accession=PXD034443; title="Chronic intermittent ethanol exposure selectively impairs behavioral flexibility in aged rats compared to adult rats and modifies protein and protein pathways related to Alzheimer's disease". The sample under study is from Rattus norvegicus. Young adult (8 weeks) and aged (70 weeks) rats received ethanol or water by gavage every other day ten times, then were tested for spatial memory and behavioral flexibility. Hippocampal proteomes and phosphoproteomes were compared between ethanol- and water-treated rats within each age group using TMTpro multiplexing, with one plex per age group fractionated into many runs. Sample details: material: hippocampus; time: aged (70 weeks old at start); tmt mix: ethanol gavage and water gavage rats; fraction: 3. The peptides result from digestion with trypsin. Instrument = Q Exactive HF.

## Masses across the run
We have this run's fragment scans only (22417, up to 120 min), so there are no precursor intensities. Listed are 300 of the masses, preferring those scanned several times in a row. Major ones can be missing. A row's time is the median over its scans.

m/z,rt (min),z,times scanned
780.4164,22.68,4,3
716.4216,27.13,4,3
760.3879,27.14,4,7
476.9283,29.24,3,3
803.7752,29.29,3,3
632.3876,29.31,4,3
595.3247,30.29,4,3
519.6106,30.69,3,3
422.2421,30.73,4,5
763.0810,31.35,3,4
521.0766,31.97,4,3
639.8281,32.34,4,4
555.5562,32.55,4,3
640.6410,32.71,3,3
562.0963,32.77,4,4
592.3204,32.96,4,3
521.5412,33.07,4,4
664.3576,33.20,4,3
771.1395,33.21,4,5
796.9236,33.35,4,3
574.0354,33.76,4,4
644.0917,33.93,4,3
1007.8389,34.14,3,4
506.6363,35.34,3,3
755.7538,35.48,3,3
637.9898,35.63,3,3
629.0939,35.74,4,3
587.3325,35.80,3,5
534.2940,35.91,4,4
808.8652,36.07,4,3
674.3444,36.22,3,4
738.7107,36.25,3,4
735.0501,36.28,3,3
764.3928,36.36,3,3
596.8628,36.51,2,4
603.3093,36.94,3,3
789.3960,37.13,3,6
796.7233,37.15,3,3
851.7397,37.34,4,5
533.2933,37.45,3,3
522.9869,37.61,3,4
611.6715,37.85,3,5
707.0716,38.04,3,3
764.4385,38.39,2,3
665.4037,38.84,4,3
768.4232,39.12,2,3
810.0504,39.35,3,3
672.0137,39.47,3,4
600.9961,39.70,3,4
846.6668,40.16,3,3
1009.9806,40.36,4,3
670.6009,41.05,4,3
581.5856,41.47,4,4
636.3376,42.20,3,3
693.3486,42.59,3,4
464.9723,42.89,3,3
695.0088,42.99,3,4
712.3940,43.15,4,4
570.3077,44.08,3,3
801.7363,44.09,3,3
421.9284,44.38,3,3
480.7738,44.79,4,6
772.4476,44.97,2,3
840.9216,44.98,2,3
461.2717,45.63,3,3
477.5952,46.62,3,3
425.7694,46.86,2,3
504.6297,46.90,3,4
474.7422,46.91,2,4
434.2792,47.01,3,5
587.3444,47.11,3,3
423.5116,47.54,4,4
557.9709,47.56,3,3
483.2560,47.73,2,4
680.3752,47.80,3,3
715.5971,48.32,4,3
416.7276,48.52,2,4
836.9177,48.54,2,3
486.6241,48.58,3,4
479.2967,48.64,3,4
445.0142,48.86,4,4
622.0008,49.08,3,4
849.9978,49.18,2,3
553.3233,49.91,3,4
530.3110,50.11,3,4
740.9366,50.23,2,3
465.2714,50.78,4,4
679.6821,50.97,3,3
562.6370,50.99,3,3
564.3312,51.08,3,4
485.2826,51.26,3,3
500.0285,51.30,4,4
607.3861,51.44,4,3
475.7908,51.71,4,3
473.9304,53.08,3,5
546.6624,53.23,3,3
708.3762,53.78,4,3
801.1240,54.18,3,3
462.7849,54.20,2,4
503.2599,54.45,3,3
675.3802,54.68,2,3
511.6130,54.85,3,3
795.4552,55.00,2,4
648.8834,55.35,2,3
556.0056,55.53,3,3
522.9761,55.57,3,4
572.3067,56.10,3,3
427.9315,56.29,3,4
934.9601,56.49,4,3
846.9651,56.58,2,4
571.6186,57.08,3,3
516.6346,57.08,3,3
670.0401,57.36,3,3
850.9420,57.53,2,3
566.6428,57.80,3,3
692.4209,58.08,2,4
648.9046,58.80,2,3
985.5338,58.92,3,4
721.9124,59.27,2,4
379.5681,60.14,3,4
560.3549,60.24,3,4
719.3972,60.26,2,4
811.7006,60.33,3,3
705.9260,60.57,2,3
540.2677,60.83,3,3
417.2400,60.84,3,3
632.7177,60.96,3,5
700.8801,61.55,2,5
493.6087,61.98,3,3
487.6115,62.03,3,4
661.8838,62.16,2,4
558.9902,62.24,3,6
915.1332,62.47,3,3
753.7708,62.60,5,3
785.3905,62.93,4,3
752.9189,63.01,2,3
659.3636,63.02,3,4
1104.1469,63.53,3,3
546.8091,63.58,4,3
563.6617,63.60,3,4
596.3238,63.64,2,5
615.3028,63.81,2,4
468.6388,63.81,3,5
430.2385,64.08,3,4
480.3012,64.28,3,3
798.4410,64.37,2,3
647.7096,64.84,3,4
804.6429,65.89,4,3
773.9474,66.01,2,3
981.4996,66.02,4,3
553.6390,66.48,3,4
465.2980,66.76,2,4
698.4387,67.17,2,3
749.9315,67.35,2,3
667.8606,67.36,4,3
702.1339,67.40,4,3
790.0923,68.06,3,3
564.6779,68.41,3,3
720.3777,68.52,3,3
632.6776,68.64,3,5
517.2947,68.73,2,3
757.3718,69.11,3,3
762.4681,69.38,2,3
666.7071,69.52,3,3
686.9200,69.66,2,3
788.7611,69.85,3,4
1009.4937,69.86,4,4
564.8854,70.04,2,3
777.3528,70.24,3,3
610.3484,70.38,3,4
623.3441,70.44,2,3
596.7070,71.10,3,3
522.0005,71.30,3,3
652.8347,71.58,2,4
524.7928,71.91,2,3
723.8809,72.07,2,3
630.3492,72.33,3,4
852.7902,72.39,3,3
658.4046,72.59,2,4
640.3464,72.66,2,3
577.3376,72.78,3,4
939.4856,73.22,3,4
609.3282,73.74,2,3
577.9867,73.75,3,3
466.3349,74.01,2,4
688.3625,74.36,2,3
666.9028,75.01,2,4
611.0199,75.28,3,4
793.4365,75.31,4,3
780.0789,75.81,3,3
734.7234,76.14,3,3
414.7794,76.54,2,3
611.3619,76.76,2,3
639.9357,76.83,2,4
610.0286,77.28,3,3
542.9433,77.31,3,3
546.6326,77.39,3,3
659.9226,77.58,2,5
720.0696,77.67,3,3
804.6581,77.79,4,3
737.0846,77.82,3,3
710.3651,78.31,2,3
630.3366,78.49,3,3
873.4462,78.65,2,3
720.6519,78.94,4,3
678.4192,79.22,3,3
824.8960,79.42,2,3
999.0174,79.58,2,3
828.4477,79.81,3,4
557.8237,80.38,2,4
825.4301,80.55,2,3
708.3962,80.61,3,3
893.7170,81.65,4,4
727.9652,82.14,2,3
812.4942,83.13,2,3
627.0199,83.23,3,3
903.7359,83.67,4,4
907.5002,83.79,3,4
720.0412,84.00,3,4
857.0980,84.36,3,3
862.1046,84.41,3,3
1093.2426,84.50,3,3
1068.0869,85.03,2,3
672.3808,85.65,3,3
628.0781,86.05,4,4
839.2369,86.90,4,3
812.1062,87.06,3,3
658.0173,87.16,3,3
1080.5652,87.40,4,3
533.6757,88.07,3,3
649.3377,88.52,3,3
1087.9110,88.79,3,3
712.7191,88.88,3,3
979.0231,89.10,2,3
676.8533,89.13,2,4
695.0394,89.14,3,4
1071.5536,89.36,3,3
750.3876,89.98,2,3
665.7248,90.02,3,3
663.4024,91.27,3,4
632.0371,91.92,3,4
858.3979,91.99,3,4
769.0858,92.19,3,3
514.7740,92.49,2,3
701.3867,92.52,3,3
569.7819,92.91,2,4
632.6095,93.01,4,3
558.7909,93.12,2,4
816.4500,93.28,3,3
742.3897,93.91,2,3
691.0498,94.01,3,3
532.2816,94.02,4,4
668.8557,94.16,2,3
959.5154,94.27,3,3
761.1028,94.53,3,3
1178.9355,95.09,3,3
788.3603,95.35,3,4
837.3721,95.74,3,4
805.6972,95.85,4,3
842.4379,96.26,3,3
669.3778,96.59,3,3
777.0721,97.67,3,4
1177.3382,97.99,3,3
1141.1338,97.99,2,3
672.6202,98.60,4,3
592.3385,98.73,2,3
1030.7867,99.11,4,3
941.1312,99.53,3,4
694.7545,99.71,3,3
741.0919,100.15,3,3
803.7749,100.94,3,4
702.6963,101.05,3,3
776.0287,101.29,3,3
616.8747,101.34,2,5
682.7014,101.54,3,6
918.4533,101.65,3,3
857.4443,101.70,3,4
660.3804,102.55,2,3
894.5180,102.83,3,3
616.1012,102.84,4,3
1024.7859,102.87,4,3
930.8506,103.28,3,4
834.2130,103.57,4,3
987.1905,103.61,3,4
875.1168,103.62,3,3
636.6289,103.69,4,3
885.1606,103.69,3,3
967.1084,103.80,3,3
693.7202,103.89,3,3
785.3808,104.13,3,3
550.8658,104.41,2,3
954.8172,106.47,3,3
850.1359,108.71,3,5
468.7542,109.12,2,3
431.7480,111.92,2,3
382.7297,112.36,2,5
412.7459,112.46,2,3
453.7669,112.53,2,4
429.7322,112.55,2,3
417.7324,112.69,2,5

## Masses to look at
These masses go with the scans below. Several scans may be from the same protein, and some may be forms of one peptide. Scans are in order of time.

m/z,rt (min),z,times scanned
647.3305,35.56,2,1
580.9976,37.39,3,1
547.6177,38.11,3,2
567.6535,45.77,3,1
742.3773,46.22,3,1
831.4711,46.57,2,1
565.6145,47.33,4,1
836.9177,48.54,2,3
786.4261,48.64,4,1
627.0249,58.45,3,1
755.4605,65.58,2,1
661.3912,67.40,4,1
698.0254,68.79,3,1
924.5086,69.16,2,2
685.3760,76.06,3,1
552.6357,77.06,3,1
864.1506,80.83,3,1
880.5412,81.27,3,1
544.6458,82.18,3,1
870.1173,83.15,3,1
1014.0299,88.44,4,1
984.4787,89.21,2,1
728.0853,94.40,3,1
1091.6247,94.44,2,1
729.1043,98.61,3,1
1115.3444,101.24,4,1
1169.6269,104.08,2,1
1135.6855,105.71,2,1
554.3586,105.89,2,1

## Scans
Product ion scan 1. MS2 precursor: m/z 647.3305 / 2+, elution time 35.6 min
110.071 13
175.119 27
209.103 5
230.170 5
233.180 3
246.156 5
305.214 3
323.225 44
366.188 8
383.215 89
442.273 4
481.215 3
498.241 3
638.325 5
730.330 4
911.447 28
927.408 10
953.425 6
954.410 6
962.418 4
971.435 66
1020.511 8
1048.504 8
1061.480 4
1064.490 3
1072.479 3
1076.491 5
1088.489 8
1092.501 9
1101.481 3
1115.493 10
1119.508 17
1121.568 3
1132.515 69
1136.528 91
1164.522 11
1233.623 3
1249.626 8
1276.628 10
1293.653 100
Assignment: (+304.21)-TASTMDHAR - secure
Source protein: Myelin basic protein (Mbp, P02688)
What each peak is: 110.071 -> imm H, 175.119 -> y1, 246.156 -> y2, 305.214 -> tag ion, 366.188 -> y3-NH3, 383.215 -> y3, 481.215 -> y4-NH3, 498.241 -> y4, 638.325 -> precursor-H2O++, 730.330 -> y6, 911.447 -> b6, 1020.511 -> a7, 1048.504 -> b7, 1293.653 -> precursor

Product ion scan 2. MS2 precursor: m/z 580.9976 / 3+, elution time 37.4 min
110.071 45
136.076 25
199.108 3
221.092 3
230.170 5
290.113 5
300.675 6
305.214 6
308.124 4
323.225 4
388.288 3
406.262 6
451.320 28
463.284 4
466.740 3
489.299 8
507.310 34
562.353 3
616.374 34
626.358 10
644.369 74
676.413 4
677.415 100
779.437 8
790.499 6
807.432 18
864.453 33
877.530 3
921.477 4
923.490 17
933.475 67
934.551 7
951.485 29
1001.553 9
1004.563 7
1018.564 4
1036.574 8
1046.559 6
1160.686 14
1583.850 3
Assignment: (+304.21)-TTHYGSLPQ(+0.98)K(+304.21) - probable
Source protein: Myelin basic protein (Mbp, P02688)
What each peak is: 110.071 -> imm H, 136.076 -> imm Y, 221.092 -> int. YG, 290.113 -> int. YGS-H2O, 305.214 -> tag ion, 308.124 -> int. YGS, 406.262 -> b1, 451.320 -> y1, 489.299 -> b2-H2O, 507.310 -> b2, 562.353 -> y2-H2O, 616.374 -> a3, 626.358 -> b3-H2O, 644.369 -> b3, 677.415 -> y3, 779.437 -> a4, 790.499 -> y4, 807.432 -> b4, 864.453 -> b5, 877.530 -> y5, 923.490 -> a6, 933.475 -> b6-H2O, 934.551 -> y6, 951.485 -> b6, 1046.559 -> b7-H2O

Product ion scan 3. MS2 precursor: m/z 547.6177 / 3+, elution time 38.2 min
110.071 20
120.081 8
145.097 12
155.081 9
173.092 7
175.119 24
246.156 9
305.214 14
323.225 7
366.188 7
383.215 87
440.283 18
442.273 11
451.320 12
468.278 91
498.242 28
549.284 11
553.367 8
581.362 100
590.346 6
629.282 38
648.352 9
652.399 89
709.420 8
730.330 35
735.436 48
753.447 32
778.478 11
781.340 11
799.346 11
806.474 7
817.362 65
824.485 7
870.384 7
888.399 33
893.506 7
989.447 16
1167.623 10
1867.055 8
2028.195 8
Compared with scan 1, this peptide measures about 347.18 Da heavier. Recurring here: that scan's y1, y2, y3, y4 and y6.
Assignment: (+304.21)-YLATASTMDHAR - secure
Source protein: Myelin basic protein (Mbp, P02688)
What each peak is: 110.071 -> imm H, 145.097 -> int. AT-CO, 155.081 -> int. AT-H2O, 173.092 -> int. AT, 175.119 -> y1, 246.156 -> y2, 305.214 -> tag ion, 366.188 -> y3-NH3, 383.215 -> y3, 440.283 -> a1, 468.278 -> b1, 498.242 -> y4, 553.367 -> a2, 581.362 -> b2, 629.282 -> y5, 652.399 -> b3, 730.330 -> y6, 735.436 -> b4-H2O, 753.447 -> b4, 799.346 -> y7-H2O, 806.474 -> b5-H2O, 817.362 -> y7, 824.485 -> b5, 870.384 -> y8-H2O, 888.399 -> y8, 893.506 -> b6-H2O, 989.447 -> y9

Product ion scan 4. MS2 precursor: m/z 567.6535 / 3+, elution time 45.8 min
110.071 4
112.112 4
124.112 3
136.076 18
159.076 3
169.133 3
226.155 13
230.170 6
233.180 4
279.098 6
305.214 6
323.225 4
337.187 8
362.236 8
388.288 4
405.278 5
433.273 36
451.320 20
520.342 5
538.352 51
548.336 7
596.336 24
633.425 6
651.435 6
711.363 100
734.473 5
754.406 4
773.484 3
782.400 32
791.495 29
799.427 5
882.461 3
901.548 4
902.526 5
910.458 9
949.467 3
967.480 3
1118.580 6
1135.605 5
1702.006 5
Assignment: (+304.21)-GAYDAQGT(-18.01)LSK(+304.21) - probable
Source protein: Myelin basic protein (Mbp, P02688)
What each peak is: 136.076 -> imm Y, 279.098 -> int. YD, 305.214 -> tag ion, 362.236 -> b1, 405.278 -> a2, 433.273 -> b2, 451.320 -> y1, 520.342 -> y2-H2O, 538.352 -> y2, 596.336 -> b3, 633.425 -> y3-H2O, 651.435 -> y3, 711.363 -> b4, 734.473 -> y4, 754.406 -> a5, 773.484 -> y5-H2O, 782.400 -> b5, 791.495 -> y5, 882.461 -> a6, 901.548 -> y6-H2O, 902.526 -> y6-NH3, 910.458 -> b6, 949.467 -> b7-H2O, 967.480 -> b7

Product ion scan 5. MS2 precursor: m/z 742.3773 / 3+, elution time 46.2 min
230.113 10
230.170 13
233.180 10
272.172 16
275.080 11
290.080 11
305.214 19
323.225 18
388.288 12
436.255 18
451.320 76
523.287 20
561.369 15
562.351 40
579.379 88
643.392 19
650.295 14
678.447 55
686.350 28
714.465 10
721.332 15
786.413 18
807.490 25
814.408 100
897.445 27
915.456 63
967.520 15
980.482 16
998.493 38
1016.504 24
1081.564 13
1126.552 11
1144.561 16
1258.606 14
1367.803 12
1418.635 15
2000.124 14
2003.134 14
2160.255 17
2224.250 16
Assignment: (+304.21)-MSYGATTQNC(+57.02)EVQK(+304.21) - secure
Source protein: Vesicular glutamate transporter 3 (Slc17a8, Q7TSF2)
What each peak is: 230.113 -> int. TQ, 275.080 -> int. NC(+57.02), 290.080 -> int. C(+57.02)E, 305.214 -> tag ion, 436.255 -> b1, 451.320 -> y1, 523.287 -> b2, 561.369 -> y2-H2O, 562.351 -> y2-NH3, 579.379 -> y2, 678.447 -> y3, 686.350 -> b3, 786.413 -> a5, 807.490 -> y4, 814.408 -> b5, 897.445 -> b6-H2O, 915.456 -> b6, 967.520 -> y5, 998.493 -> b7-H2O, 1016.504 -> b7, 1081.564 -> y6, 1126.552 -> b8-H2O, 1144.561 -> b8, 1258.606 -> b9, 1418.635 -> b10

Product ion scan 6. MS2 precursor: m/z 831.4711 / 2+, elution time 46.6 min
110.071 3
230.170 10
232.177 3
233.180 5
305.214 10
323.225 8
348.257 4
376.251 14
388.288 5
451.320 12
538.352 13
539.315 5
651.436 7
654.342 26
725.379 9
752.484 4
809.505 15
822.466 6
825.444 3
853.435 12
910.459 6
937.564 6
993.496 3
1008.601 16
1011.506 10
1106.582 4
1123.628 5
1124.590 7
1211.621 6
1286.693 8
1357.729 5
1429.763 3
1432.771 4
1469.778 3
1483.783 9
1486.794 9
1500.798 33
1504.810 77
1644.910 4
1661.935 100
Against scan 4, this peptide measures about 39.01 Da lighter. Shared peaks include that scan's y1, y2 and y3. Moved by the same mass: scan 4's y5 to 752.484 (y4 here).
Assignment: (+304.21)-AYDAQGTLSK(+304.21) - secure
Source protein: Myelin basic protein (Mbp, P02688)
What each peak is: 305.214 -> tag ion, 348.257 -> a1, 376.251 -> b1, 451.320 -> y1, 538.352 -> y2, 539.315 -> b2, 651.436 -> y3, 654.342 -> b3, 725.379 -> b4, 752.484 -> y4, 809.505 -> y5, 822.466 -> precursor-H2O++, 825.444 -> a5, 853.435 -> b5, 910.459 -> b6, 937.564 -> y6, 993.496 -> b7-H2O, 1008.601 -> y7, 1011.506 -> b7, 1106.582 -> b8-H2O, 1123.628 -> y8, 1124.590 -> b8, 1211.621 -> b9, 1286.693 -> y9, 1661.935 -> precursor

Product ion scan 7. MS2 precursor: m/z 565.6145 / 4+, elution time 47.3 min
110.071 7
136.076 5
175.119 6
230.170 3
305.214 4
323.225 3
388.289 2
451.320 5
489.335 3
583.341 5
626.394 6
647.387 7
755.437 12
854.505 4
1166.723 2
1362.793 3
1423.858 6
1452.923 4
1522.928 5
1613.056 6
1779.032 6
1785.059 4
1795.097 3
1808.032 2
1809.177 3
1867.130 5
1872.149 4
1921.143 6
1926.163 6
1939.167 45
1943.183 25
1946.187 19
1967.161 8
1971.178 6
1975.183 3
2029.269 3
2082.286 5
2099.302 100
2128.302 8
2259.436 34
Assignment: (+304.21)-K(+304.21)VSAVSK(+304.21)PVLYR - probable
Source protein: Rho GTPase-activating protein 35 (Arhgap35, P81128)
What each peak is: 136.076 -> imm Y, 175.119 -> y1, 305.214 -> tag ion, 647.387 -> y5, 1166.723 -> y7, 1423.858 -> y10, 1522.928 -> y11, 1613.056 -> b7, 1809.177 -> b9, 2259.436 -> precursor

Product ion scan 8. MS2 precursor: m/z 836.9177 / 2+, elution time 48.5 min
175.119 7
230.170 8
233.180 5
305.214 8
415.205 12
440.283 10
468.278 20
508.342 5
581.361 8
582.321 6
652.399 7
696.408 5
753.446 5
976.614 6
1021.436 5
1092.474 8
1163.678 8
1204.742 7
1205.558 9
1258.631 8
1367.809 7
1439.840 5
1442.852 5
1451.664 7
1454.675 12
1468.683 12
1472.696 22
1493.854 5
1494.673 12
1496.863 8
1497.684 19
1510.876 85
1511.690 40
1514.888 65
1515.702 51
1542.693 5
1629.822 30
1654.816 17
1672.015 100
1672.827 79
Assignment: not identified

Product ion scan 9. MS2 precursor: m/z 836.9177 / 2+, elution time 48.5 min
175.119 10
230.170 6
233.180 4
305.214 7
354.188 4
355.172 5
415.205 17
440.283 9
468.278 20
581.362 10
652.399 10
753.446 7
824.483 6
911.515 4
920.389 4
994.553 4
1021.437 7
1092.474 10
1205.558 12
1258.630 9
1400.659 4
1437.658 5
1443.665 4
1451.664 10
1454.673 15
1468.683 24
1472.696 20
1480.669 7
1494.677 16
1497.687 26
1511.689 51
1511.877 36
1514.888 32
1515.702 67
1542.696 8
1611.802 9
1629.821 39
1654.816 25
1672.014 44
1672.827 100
Assignment: no reliable match

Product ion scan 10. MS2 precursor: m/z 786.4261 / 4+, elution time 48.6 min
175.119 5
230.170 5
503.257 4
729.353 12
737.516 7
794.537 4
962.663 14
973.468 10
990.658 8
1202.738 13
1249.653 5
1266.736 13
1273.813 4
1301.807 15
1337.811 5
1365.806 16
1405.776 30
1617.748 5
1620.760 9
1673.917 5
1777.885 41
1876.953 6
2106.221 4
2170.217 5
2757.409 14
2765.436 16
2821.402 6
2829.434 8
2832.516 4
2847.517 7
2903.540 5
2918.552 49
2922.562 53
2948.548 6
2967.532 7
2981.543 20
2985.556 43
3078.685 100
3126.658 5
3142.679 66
Assignment: (+304.21)-K(+304.21)GPVM(+15.99)EVPC(+57.02)DK(+304.21)PFPEEQAR - secure
Source protein: Calcium/calmodulin-dependent protein kinase kinase 1 (Camkk1, P97756)
What each peak is: 175.119 -> y1, 503.257 -> y4, 729.353 -> y6, 737.516 -> b1, 794.537 -> b2, 962.663 -> a4, 973.468 -> y8, 990.658 -> b4, 1202.738 -> b6-CH4SO, 1266.736 -> b6, 1301.807 -> b7-CH4SO, 1337.811 -> a7, 1365.806 -> b7, 1405.776 -> y9, 1673.917 -> b10-CH4SO, 1777.885 -> y12, 1876.953 -> y13, 2106.221 -> b11-CH4SO, 2170.217 -> b11, 3142.679 -> precursor

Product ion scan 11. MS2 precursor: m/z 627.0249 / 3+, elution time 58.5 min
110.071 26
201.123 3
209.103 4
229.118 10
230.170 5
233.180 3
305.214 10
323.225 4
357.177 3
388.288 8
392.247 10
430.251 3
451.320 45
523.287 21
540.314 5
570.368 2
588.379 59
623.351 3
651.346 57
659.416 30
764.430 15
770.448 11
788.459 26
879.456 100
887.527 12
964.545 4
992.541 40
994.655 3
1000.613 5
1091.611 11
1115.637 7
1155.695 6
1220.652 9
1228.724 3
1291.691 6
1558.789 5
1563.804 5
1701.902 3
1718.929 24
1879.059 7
Assignment: (+304.21)-SMQIDLVEAHK(+304.21) - secure
Source protein: Rho GTPase-activating protein 35 (Arhgap35, P81128)
What each peak is: 110.071 -> imm H, 201.123 -> int. ID-CO, 209.103 -> int. AH, 229.118 -> int. ID, 305.214 -> tag ion, 357.177 -> int. QID, 392.247 -> b1, 451.320 -> y1, 523.287 -> b2, 570.368 -> y2-H2O, 588.379 -> y2, 623.351 -> a3, 651.346 -> b3, 659.416 -> y3, 764.430 -> b4, 770.448 -> y4-H2O, 788.459 -> y4, 879.456 -> b5, 887.527 -> y5, 964.545 -> a6, 992.541 -> b6, 1000.613 -> y6, 1091.611 -> b7, 1115.637 -> y7, 1220.652 -> b8, 1228.724 -> y8, 1291.691 -> b9, 1879.059 -> precursor

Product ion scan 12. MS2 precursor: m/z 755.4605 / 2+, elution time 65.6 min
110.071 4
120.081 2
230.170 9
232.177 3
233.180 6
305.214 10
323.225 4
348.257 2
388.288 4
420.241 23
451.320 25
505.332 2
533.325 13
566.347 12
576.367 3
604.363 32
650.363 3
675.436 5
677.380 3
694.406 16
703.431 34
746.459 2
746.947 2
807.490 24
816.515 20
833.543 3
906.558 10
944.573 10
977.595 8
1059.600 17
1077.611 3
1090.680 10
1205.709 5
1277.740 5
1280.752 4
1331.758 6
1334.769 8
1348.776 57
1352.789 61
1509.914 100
Assignment: (+304.21)-DLAVLQDK(+304.21) - secure
Source protein: Disabled homolog 2-interacting protein (Dab2ip, Q6P730)
What each peak is: 305.214 -> tag ion, 420.241 -> b1, 451.320 -> y1, 505.332 -> a2, 533.325 -> b2, 566.347 -> y2, 576.367 -> a3, 604.363 -> b3, 675.436 -> a4, 677.380 -> y3-NH3, 694.406 -> y3, 703.431 -> b4, 746.459 -> precursor-H2O++, 746.947 -> precursor-NH3++, 807.490 -> y4, 816.515 -> b5, 906.558 -> y5, 944.573 -> b6, 977.595 -> y6, 1059.600 -> b7, 1090.680 -> y7, 1509.914 -> precursor

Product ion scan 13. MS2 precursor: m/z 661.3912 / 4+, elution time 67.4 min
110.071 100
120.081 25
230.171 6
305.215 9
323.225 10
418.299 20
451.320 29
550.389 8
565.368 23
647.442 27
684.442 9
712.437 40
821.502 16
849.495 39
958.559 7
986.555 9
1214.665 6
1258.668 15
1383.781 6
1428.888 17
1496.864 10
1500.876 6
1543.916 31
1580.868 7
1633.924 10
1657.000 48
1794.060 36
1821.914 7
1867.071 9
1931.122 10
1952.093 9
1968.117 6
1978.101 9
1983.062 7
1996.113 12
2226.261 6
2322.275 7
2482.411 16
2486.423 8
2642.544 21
Assignment: (+304.21)-IFFHHLDNLRPSLTPVK(+304.21) - secure
Source protein: WD repeat and FYVE domain-containing protein 3 (Wdfy3, A0A8I6A7K7)
What each peak is: 110.071 -> imm H, 120.081 -> imm F, 305.215 -> tag ion, 418.299 -> b1, 451.320 -> y1, 550.389 -> y2, 565.368 -> b2, 647.442 -> y3, 684.442 -> a3, 712.437 -> b3, 821.502 -> a4, 849.495 -> b4, 958.559 -> a5, 986.555 -> b5, 1214.665 -> b7, 1428.888 -> y10, 1543.916 -> y11, 1580.868 -> b10-NH3, 1657.000 -> y12, 1794.060 -> y13, 1931.122 -> y14, 1968.117 -> a14, 1978.101 -> b14-H2O, 1996.113 -> b14, 2642.544 -> precursor

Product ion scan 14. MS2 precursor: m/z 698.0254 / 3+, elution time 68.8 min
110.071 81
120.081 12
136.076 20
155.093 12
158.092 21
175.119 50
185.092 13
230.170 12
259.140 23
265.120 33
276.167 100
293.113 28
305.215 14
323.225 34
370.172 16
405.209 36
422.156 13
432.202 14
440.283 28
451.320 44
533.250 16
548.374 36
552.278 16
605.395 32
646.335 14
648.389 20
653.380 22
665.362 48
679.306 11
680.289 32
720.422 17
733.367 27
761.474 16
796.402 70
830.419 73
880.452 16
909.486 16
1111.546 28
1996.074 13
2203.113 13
Assignment: (+304.21)-SC(+57.02)LMLSDVC(+57.02)DGPK(+304.21) as its M+2 isotope - secure
Source protein: Astrotactin-2 (Astn2, A0A096MK06)
What each peak is: 305.215 -> tag ion, 451.320 -> y1, 548.374 -> y2, 552.278 -> b2, 605.395 -> y3, 665.362 -> b3, 720.422 -> y4, 796.402 -> b4, 880.452 -> y5, 909.486 -> b5, 1111.546 -> b7

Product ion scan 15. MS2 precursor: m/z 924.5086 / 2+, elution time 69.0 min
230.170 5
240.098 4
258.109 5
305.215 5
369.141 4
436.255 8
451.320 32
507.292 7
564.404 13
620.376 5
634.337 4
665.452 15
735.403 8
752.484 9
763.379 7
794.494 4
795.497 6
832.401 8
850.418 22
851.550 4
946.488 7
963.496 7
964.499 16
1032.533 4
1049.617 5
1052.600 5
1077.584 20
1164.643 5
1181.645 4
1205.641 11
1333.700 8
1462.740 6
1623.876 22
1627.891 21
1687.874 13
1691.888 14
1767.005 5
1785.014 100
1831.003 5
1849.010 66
Assignment: (+304.21)-MALDDM(+15.99)VSTLK(+304.21) - secure
Source protein: T-complex protein 1 subunit gamma (Cct3, Q6P502)
What each peak is: 305.215 -> tag ion, 436.255 -> b1, 451.320 -> y1, 507.292 -> b2, 564.404 -> y2, 620.376 -> b3, 665.452 -> y3, 735.403 -> b4, 752.484 -> y4, 851.550 -> y5, 1032.533 -> b7-CH4SO, 1049.617 -> y7-CH4SO, 1164.643 -> y8-CH4SO, 1333.700 -> b10-CH4SO
Likely interfering peptide: (+304.21)-EAEESLLQQEQEQEETLK(+304.21) (3+, m/z 923.81): 634.337 -> b3, 763.379 -> b4, 794.494 -> y4, 963.496 -> b6

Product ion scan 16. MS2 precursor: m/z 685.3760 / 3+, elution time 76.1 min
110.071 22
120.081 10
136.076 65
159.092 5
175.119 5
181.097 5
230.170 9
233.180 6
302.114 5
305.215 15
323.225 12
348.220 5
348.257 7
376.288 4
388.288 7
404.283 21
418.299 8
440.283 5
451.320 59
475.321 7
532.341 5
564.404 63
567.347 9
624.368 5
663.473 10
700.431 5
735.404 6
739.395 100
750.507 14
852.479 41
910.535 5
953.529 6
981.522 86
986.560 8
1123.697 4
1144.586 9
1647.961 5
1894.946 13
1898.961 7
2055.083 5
Assignment: (+304.21)-VYGDIEYC(+57.02)SVIK(+304.21) - secure
Source protein: RNA-binding protein 45 (Rbm45, Q8CFD1)
What each peak is: 136.076 -> imm Y, 305.215 -> tag ion, 376.288 -> a1, 404.283 -> b1, 451.320 -> y1, 564.404 -> y2, 567.347 -> b2, 624.368 -> b3, 663.473 -> y3, 739.395 -> b4, 750.507 -> y4, 852.479 -> b5, 910.535 -> y5, 953.529 -> a6, 981.522 -> b6, 1144.586 -> b7

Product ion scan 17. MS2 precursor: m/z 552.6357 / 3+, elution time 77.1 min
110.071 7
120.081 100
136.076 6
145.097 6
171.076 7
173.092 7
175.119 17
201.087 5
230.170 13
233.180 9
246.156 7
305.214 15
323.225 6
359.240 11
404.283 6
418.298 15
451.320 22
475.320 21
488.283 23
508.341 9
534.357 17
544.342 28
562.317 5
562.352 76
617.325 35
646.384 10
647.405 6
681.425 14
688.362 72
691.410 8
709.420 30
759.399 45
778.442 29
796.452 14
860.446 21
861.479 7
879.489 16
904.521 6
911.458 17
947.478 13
Assignment: (+304.21)-LGSFSTAAEELAR - secure
Source protein: Disabled homolog 2-interacting protein (Dab2ip, Q6P730)
What each peak is: 120.081 -> imm F, 145.097 -> int. TA-CO, 173.092 -> int. TA, 175.119 -> y1, 201.087 -> int. AE, 246.156 -> y2, 305.214 -> tag ion, 359.240 -> y3, 418.298 -> b1, 475.320 -> b2, 488.283 -> y4, 534.357 -> a3, 544.342 -> b3-H2O, 562.352 -> b3, 617.325 -> y5, 681.425 -> a4, 688.362 -> y6, 691.410 -> b4-H2O, 709.420 -> b4, 759.399 -> y7, 778.442 -> b5-H2O, 796.452 -> b5, 860.446 -> y8, 879.489 -> b6-H2O, 947.478 -> y9

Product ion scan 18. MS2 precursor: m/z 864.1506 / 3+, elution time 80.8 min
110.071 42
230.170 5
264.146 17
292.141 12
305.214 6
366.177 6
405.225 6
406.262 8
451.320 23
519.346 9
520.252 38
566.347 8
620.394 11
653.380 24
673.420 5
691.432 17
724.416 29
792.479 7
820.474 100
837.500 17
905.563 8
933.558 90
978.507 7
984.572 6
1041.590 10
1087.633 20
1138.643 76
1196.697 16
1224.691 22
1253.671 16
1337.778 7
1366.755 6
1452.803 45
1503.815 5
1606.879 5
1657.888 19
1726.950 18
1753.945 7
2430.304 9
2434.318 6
Assignment: (+304.21)-TITAEIPGHLDPGFLASDK(+304.21) - secure
Source protein: Uncharacterized protein RGD1308601_predicted (Ark2n, A6KMV3)
What each peak is: 110.071 -> imm H, 292.141 -> int. PGH, 305.214 -> tag ion, 366.177 -> int. HLD, 405.225 -> int. IPGH, 406.262 -> b1, 451.320 -> y1, 519.346 -> b2, 520.252 -> int. PGHLD, 566.347 -> y2, 620.394 -> b3, 653.380 -> y3, 673.420 -> b4-H2O, 691.432 -> b4, 724.416 -> y4, 792.479 -> a5, 820.474 -> b5, 837.500 -> y5, 905.563 -> a6, 933.558 -> b6, 984.572 -> y6, 1041.590 -> y7, 1087.633 -> b8, 1138.643 -> y8, 1196.697 -> a9, 1224.691 -> b9, 1253.671 -> y9, 1337.778 -> b10, 1366.755 -> y10, 1452.803 -> b11, 1503.815 -> y11, 1606.879 -> b13, 1657.888 -> y13, 1753.945 -> b14

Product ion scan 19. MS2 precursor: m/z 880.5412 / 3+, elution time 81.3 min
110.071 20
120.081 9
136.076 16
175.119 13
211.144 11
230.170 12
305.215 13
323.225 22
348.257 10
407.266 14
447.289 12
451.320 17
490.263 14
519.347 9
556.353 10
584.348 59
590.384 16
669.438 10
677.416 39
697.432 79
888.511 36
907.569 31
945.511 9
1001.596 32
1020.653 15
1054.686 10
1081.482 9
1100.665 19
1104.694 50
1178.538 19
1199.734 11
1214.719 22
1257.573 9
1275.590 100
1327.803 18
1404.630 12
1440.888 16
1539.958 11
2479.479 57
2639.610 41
Assignment: (+304.21)-TLASPNIVVILC(+57.02)GNK(+304.21)K(+304.21) - secure
Source protein: Ras-related protein Rab-4B (Rab4b, P51146)
What each peak is: 305.215 -> tag ion, 451.320 -> y1, 519.347 -> b2, 590.384 -> b3, 677.416 -> b4, 888.511 -> b6, 1001.596 -> b7, 1054.686 -> y4, 1100.665 -> b8, 1199.734 -> b9, 1214.719 -> y5, 1327.803 -> y6, 1440.888 -> y7, 1539.958 -> y8, 2639.610 -> precursor
Likely interfering peptide: (+304.21)-AAHLPLLTIEPPSDSSVDLSDR (3+, m/z 879.81): 175.119 -> y1, 447.289 -> b2, 490.263 -> y4, 584.348 -> b3, 697.432 -> b4, 907.569 -> b6, 1020.653 -> b7

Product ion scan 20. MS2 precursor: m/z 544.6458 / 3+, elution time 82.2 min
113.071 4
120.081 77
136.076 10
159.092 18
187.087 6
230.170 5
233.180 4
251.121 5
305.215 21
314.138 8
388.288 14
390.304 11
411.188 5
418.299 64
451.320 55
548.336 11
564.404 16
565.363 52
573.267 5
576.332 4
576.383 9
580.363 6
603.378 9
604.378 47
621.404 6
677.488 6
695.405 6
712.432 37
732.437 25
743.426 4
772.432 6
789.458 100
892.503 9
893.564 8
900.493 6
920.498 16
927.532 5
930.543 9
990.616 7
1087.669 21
Assignment: (+304.21)-LWQGMFNK(+304.21) - secure
Source protein: WD repeat and FYVE domain-containing protein 3 (Wdfy3, A0A8I6A7K7)
What each peak is: 120.081 -> imm F, 159.092 -> imm W, 305.215 -> tag ion, 390.304 -> a1, 418.299 -> b1, 451.320 -> y1, 548.336 -> y2-NH3, 565.363 -> y2, 576.383 -> a2, 604.378 -> b2, 695.405 -> y3-NH3, 712.432 -> y3, 732.437 -> b3, 772.432 -> b4-NH3, 789.458 -> b4, 892.503 -> a5, 900.493 -> y5, 920.498 -> b5

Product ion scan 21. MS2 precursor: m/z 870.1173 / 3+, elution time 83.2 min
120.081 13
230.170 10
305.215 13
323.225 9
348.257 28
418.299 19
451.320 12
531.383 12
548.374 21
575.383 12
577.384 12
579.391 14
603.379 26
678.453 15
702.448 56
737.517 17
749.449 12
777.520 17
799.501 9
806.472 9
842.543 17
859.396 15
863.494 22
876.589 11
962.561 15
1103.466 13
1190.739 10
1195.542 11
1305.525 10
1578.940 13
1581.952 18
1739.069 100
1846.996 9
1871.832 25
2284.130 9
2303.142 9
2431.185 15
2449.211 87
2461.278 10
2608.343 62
Assignment: (+304.21)-K(+304.21)PLENLSDEDRFMMQF - probable
Source protein: Formin-like 2 (Fmnl2, A0ABK0L3S1)
What each peak is: 120.081 -> imm F, 305.215 -> tag ion, 737.517 -> b1, 859.396 -> y6, 1103.466 -> y8, 1190.739 -> b5, 1305.525 -> y10, 1871.832 -> y15, 2608.343 -> precursor

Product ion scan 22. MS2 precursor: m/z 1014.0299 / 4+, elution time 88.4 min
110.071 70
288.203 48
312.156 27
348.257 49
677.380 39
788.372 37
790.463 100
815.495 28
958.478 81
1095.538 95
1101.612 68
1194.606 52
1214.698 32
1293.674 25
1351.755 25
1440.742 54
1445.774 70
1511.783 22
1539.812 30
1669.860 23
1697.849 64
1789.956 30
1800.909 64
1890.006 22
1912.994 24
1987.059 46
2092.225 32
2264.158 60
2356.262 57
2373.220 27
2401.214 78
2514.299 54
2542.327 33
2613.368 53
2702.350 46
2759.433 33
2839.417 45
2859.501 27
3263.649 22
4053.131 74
Assignment: (+304.21)-GVESIPVDIHC(+57.02)GEPLQIDHLVFVVHGIGPAC(+57.02)DLR - secure
Source protein: DDHD domain containing 2 (Ddhd2, D3ZJ91)
What each peak is: 110.071 -> imm H, 288.203 -> y2, 312.156 -> int. PVD, 677.380 -> b4, 788.372 -> y7, 790.463 -> b5, 958.478 -> y9, 1095.538 -> y10, 1101.612 -> b8, 1194.606 -> y11, 1214.698 -> b9, 1293.674 -> y12, 1351.755 -> b10, 1440.742 -> y13, 1511.783 -> b11, 1539.812 -> y14, 1669.860 -> a13, 1697.849 -> b13, 1789.956 -> y16, 2264.158 -> b18, 2356.262 -> y21, 2373.220 -> a19, 2401.214 -> b19, 2514.299 -> b20, 2542.327 -> y23, 2613.368 -> b21, 2702.350 -> y24, 2839.417 -> y25, 2859.501 -> b23, 3263.649 -> y29

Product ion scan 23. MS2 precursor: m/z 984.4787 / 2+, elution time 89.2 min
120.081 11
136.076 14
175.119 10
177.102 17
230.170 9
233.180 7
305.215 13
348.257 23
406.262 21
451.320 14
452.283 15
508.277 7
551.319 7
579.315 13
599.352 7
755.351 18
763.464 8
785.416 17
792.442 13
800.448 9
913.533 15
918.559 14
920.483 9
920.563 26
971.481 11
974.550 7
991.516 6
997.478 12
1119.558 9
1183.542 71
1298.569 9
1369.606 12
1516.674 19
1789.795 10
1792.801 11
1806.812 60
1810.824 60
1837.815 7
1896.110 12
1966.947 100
Assignment: (+304.21)-FFADGELESMGFSAR - secure
Source protein: Neuropilin and tolloid-like protein 1 (Neto1, D4AAD6)
What each peak is: 120.081 -> imm F, 175.119 -> y1, 305.215 -> tag ion, 452.283 -> b1, 599.352 -> b2, 755.351 -> y7, 785.416 -> b4, 971.481 -> b6, 997.478 -> y9, 1183.542 -> y11, 1298.569 -> y12, 1369.606 -> y13, 1516.674 -> y14

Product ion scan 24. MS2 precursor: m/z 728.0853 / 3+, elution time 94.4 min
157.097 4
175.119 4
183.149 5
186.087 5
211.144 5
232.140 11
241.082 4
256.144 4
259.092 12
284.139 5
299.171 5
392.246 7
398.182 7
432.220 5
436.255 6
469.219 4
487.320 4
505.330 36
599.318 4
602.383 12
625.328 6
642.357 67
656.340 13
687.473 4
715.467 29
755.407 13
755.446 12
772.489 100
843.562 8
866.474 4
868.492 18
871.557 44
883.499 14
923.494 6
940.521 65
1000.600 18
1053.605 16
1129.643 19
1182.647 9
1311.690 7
Assignment: (+304.21)-SLPLGVEELGQLPLAEGR - secure
Source protein: Regulator of G-protein signaling 14 (Rgs14, O08773)
What each peak is: 157.097 -> int. GV, 175.119 -> y1, 183.149 -> int. LP-CO, 186.087 -> int. GQ, 211.144 -> int. LP, 232.140 -> y2, 241.082 -> int. EE-H2O, 259.092 -> int. EE, 299.171 -> int. LGQ, 392.246 -> b1, 432.220 -> y4, 487.320 -> b2-H2O, 505.330 -> b2, 602.383 -> b3, 625.328 -> y6-NH3, 642.357 -> y6, 687.473 -> a4, 715.467 -> b4, 755.446 -> y7, 772.489 -> b5, 843.562 -> a6, 866.474 -> y8-NH3, 871.557 -> b6, 883.499 -> y8, 923.494 -> y9-NH3, 940.521 -> y9, 1000.600 -> b7, 1053.605 -> y10, 1129.643 -> b8, 1182.647 -> y11, 1311.690 -> y12

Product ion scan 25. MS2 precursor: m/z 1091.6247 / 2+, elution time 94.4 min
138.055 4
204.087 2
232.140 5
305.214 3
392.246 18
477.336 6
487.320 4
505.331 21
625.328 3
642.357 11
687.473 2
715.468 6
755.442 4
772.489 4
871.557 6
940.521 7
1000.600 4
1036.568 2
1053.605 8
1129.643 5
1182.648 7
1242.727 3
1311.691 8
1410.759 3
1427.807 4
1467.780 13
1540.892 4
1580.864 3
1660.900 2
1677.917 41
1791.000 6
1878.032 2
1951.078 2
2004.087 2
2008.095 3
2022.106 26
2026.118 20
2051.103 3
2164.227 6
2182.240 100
Same neutral mass as scan 24, in a different charge state and at about the same time. Shared peaks include scan 24's b8, y2, y6, y7, y9, y10, y11 and y12.
Assignment: (+304.21)-SLPLGVEELGQLPLAEGR - secure
Source protein: Regulator of G-protein signaling 14 (Rgs14, O08773)
What each peak is: 232.140 -> y2, 305.214 -> tag ion, 392.246 -> b1, 477.336 -> a2, 487.320 -> b2-H2O, 505.331 -> b2, 625.328 -> y6-NH3, 642.357 -> y6, 687.473 -> a4, 715.468 -> b4, 755.442 -> y7, 772.489 -> b5, 871.557 -> b6, 940.521 -> y9, 1000.600 -> b7, 1053.605 -> y10, 1129.643 -> b8, 1182.648 -> y11, 1242.727 -> b9, 1311.691 -> y12, 1410.759 -> y13, 1427.807 -> b11, 1467.780 -> y14, 1540.892 -> b12, 1580.864 -> y15, 1660.900 -> y16-NH3, 1677.917 -> y16, 1791.000 -> y17, 2182.240 -> precursor

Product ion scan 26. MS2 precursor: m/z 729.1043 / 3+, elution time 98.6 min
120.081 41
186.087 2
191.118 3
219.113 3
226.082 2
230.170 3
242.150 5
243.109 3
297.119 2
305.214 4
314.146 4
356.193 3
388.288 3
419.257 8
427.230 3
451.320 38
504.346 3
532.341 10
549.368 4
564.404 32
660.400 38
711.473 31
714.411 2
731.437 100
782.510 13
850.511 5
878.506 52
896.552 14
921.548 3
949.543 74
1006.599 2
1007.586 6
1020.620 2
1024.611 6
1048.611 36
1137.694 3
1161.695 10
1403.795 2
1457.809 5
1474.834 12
Assignment: (+304.21)-NIQAFAVLQNAFLK(+304.21) - secure
Source protein: WD repeat and FYVE domain-containing protein 3 (Wdfy3, A0A8I6A7K7)
What each peak is: 120.081 -> imm F, 186.087 -> int. NA, 191.118 -> int. AF-CO, 219.113 -> int. AF, 242.150 -> int. IQ, 243.109 -> int. QN, 305.214 -> tag ion, 314.146 -> int. QNA, 356.193 -> int. LQN, 419.257 -> b1, 427.230 -> int. LQNA, 451.320 -> y1, 504.346 -> a2, 532.341 -> b2, 564.404 -> y2, 660.400 -> b3, 711.473 -> y3, 714.411 -> b4-NH3, 731.437 -> b4, 782.510 -> y4, 850.511 -> a5, 878.506 -> b5, 896.552 -> y5, 921.548 -> a6, 949.543 -> b6, 1007.586 -> y6-NH3, 1020.620 -> a7, 1024.611 -> y6, 1048.611 -> b7, 1137.694 -> y7, 1161.695 -> b8, 1403.795 -> b10, 1457.809 -> b11-NH3, 1474.834 -> b11

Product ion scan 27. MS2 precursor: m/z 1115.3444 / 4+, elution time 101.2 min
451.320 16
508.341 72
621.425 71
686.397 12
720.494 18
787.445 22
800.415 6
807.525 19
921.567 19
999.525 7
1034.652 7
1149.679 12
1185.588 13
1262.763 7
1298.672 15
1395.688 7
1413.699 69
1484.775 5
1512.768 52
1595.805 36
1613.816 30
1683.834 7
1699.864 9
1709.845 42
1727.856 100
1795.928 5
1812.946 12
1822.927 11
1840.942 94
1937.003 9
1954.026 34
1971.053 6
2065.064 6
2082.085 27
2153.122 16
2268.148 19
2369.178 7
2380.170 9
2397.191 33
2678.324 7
Assignment: (+304.21)-MIHTPDADLDVTNILQADEPTTLTTNALDLNSVLGK(+304.21) - secure
Source protein: Aminoacyl tRNA synthase complex-interacting multifunctional protein 2 (Aimp2, Q32PX2)
What each peak is: 451.320 -> y1, 508.341 -> y2, 621.425 -> y3, 686.397 -> b3, 720.494 -> y4, 787.445 -> b4, 807.525 -> y5, 921.567 -> y6, 999.525 -> b6, 1034.652 -> y7, 1149.679 -> y8, 1185.588 -> b8, 1262.763 -> y9, 1298.672 -> b9, 1395.688 -> b10-H2O, 1413.699 -> b10, 1484.775 -> a11, 1512.768 -> b11, 1595.805 -> b12-H2O, 1613.816 -> b12, 1699.864 -> a13, 1709.845 -> b13-H2O, 1727.856 -> b13, 1812.946 -> a14, 1822.927 -> b14-H2O, 1840.942 -> b14, 1937.003 -> b15-NH3, 1954.026 -> b15, 2065.064 -> b16-NH3, 2082.085 -> b16, 2153.122 -> b17, 2268.148 -> b18, 2380.170 -> b19-NH3, 2397.191 -> b19, 2678.324 -> b22-H2O

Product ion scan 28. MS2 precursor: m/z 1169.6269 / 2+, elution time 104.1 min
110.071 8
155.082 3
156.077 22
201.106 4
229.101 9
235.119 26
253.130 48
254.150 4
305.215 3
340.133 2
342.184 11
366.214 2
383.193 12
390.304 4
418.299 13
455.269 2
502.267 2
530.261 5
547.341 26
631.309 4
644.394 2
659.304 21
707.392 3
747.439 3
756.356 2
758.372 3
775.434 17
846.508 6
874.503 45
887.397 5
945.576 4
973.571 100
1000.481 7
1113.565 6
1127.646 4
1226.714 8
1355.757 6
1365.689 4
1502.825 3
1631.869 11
Assignment: (+304.21)-IEPMVVPGVEFEPMLIPH - secure
Source protein: DDHD domain containing 2 (Ddhd2, D3ZJ91)
What each peak is: 110.071 -> imm H, 155.082 -> int. PG, 156.077 -> y1, 201.106 -> int. PM-CO, 229.101 -> int. PM, 235.119 -> y2-H2O, 253.130 -> y2, 254.150 -> int. VPG, 305.215 -> tag ion, 342.184 -> int. PML, 366.214 -> y3, 383.193 -> int. PGVE, 390.304 -> a1, 418.299 -> b1, 455.269 -> int. PMLI, 530.261 -> int. PGVEF, 547.341 -> b2, 644.394 -> b3, 659.304 -> int. PGVEFE, 707.392 -> y6, 747.439 -> a4, 775.434 -> b4, 846.508 -> a5, 874.503 -> b5, 945.576 -> a6, 973.571 -> b6, 1127.646 -> b8, 1226.714 -> b9, 1355.757 -> b10, 1365.689 -> y12, 1502.825 -> b11, 1631.869 -> b12

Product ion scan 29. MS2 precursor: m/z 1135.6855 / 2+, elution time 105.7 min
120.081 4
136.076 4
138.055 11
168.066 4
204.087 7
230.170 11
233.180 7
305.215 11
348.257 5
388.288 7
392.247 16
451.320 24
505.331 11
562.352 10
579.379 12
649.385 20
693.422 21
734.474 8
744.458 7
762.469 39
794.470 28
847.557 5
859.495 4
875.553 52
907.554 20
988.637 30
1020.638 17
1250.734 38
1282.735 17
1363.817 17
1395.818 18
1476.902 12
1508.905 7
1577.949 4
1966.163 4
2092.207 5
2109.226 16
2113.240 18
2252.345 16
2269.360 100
Assignment: (+304.21)-SLGSLILFDILTNQK(+304.21) - secure
Source protein: DDHD domain containing 2 (Ddhd2, D3ZJ91)
What each peak is: 120.081 -> imm F, 305.215 -> tag ion, 392.247 -> b1, 451.320 -> y1, 505.331 -> b2, 562.352 -> b3, 579.379 -> y2, 649.385 -> b4, 693.422 -> y3, 734.474 -> a5, 744.458 -> b5-H2O, 762.469 -> b5, 794.470 -> y4, 847.557 -> a6, 875.553 -> b6, 907.554 -> y5, 988.637 -> b7, 1020.638 -> y6, 1250.734 -> b9, 1282.735 -> y8, 1363.817 -> b10, 1395.818 -> y9, 1476.902 -> b11, 1508.905 -> y10, 1577.949 -> b12

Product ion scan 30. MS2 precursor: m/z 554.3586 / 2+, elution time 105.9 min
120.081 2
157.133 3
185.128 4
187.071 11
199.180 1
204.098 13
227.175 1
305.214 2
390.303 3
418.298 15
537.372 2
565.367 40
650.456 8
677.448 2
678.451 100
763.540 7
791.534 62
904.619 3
Assignment: (+304.21)-LFLIIAN - uncertain / (+304.21)-IFLIIAN - uncertain
Source protein: Stearoyl-CoA desaturase 2 (Scd2, Q6P7B9) (or a close relative)
What each peak is under the best match: 120.081 -> imm F, 157.133 -> int. IA-CO, 185.128 -> int. IA, 187.071 -> y2-NH3, 199.180 -> int. LI-CO, 204.098 -> y2, 227.175 -> int. LI, 305.214 -> tag ion, 390.303 -> a1, 418.298 -> b1, 537.372 -> a2, 565.367 -> b2, 650.456 -> a3, 678.451 -> b3, 763.540 -> a4, 791.534 -> b4, 904.619 -> b5

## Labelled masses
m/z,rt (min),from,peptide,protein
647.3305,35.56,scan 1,(+304.21)-TASTMDHAR,Mbp
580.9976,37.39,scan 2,(+304.21)-TTHYGSLPQ(+0.98)K(+304.21),Mbp
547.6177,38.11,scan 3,(+304.21)-YLATASTMDHAR,Mbp
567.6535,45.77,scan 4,(+304.21)-GAYDAQGT(-18.01)LSK(+304.21),Mbp
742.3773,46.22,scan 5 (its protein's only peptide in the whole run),(+304.21)-MSYGATTQNC(+57.02)EVQK(+304.21),Slc17a8 (rests on one peptide)
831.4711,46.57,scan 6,(+304.21)-AYDAQGTLSK(+304.21),Mbp
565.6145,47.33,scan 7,(+304.21)-K(+304.21)VSAVSK(+304.21)PVLYR,Arhgap35
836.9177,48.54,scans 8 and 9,unknown,-
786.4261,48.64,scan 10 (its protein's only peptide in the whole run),(+304.21)-K(+304.21)GPVM(+15.99)EVPC(+57.02)DK(+304.21)PFPEEQAR,Camkk1 (rests on one peptide)
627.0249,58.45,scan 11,(+304.21)-SMQIDLVEAHK(+304.21),Arhgap35
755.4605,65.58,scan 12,(+304.21)-DLAVLQDK(+304.21),Dab2ip
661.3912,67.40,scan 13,(+304.21)-IFFHHLDNLRPSLTPVK(+304.21),Wdfy3
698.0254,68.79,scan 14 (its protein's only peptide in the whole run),(+304.21)-SC(+57.02)LMLSDVC(+57.02)DGPK(+304.21) as its M+2 isotope,Astn2 (rests on one peptide)
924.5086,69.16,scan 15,(+304.21)-MALDDM(+15.99)VSTLK(+304.21),Cct3
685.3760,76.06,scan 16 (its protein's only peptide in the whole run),(+304.21)-VYGDIEYC(+57.02)SVIK(+304.21),Rbm45 (rests on one peptide)
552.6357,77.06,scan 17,(+304.21)-LGSFSTAAEELAR,Dab2ip
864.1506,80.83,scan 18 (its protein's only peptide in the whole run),(+304.21)-TITAEIPGHLDPGFLASDK(+304.21),Ark2n (rests on one peptide)
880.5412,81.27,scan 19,(+304.21)-TLASPNIVVILC(+57.02)GNK(+304.21)K(+304.21),Rab4b
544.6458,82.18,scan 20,(+304.21)-LWQGMFNK(+304.21),Wdfy3
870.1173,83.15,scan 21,(+304.21)-K(+304.21)PLENLSDEDRFMMQF,Fmnl2
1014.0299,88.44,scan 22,(+304.21)-GVESIPVDIHC(+57.02)GEPLQIDHLVFVVHGIGPAC(+57.02)DLR,Ddhd2
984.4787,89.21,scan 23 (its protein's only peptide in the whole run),(+304.21)-FFADGELESMGFSAR,Neto1 (rests on one peptide)
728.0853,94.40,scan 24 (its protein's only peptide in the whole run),(+304.21)-SLPLGVEELGQLPLAEGR,Rgs14 (rests on one peptide)
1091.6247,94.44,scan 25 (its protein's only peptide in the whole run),(+304.21)-SLPLGVEELGQLPLAEGR,Rgs14 (rests on one peptide)
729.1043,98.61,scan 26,(+304.21)-NIQAFAVLQNAFLK(+304.21),Wdfy3
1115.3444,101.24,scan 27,(+304.21)-MIHTPDADLDVTNILQADEPTTLTTNALDLNSVLGK(+304.21),Aimp2
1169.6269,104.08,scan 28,(+304.21)-IEPMVVPGVEFEPMLIPH,Ddhd2
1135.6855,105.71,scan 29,(+304.21)-SLGSLILFDILTNQK(+304.21),Ddhd2
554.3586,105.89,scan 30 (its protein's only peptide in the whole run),(+304.21)-LFLIIAN (I or L uncertain),Scd2 (or a close relative) (rests on one peptide)

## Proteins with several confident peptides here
- Scans 1, 2, 3, 4 and 6: 5 peptides of Myelin basic protein (Mbp, P02688). These scans cover residues 15-26, 91-100 and 167-177 of its 195 residues.
- Scans 7 and 11: 2 peptides of Rho GTPase-activating protein 35 (Arhgap35, P81128). These scans cover residues 1148-1159 and 1336-1346 of its 1499 residues.
- Scans 12 and 17: 2 peptides of Disabled homolog 2-interacting protein (Dab2ip, Q6P730). These scans cover residues 679-691 and 848-855 of its 996 residues.
- Scans 13, 20 and 26: 3 peptides of WD repeat and FYVE domain-containing protein 3 (Wdfy3, A0A8I6A7K7). These scans cover residues 380-393, 2056-2063 and 3001-3017 of its 3525 residues.
- Scans 22, 28 and 29: 3 peptides of DDHD domain containing 2 (Ddhd2, D3ZJ91). These scans cover residues 197-230, 351-365 and 536-553 of its 699 residues.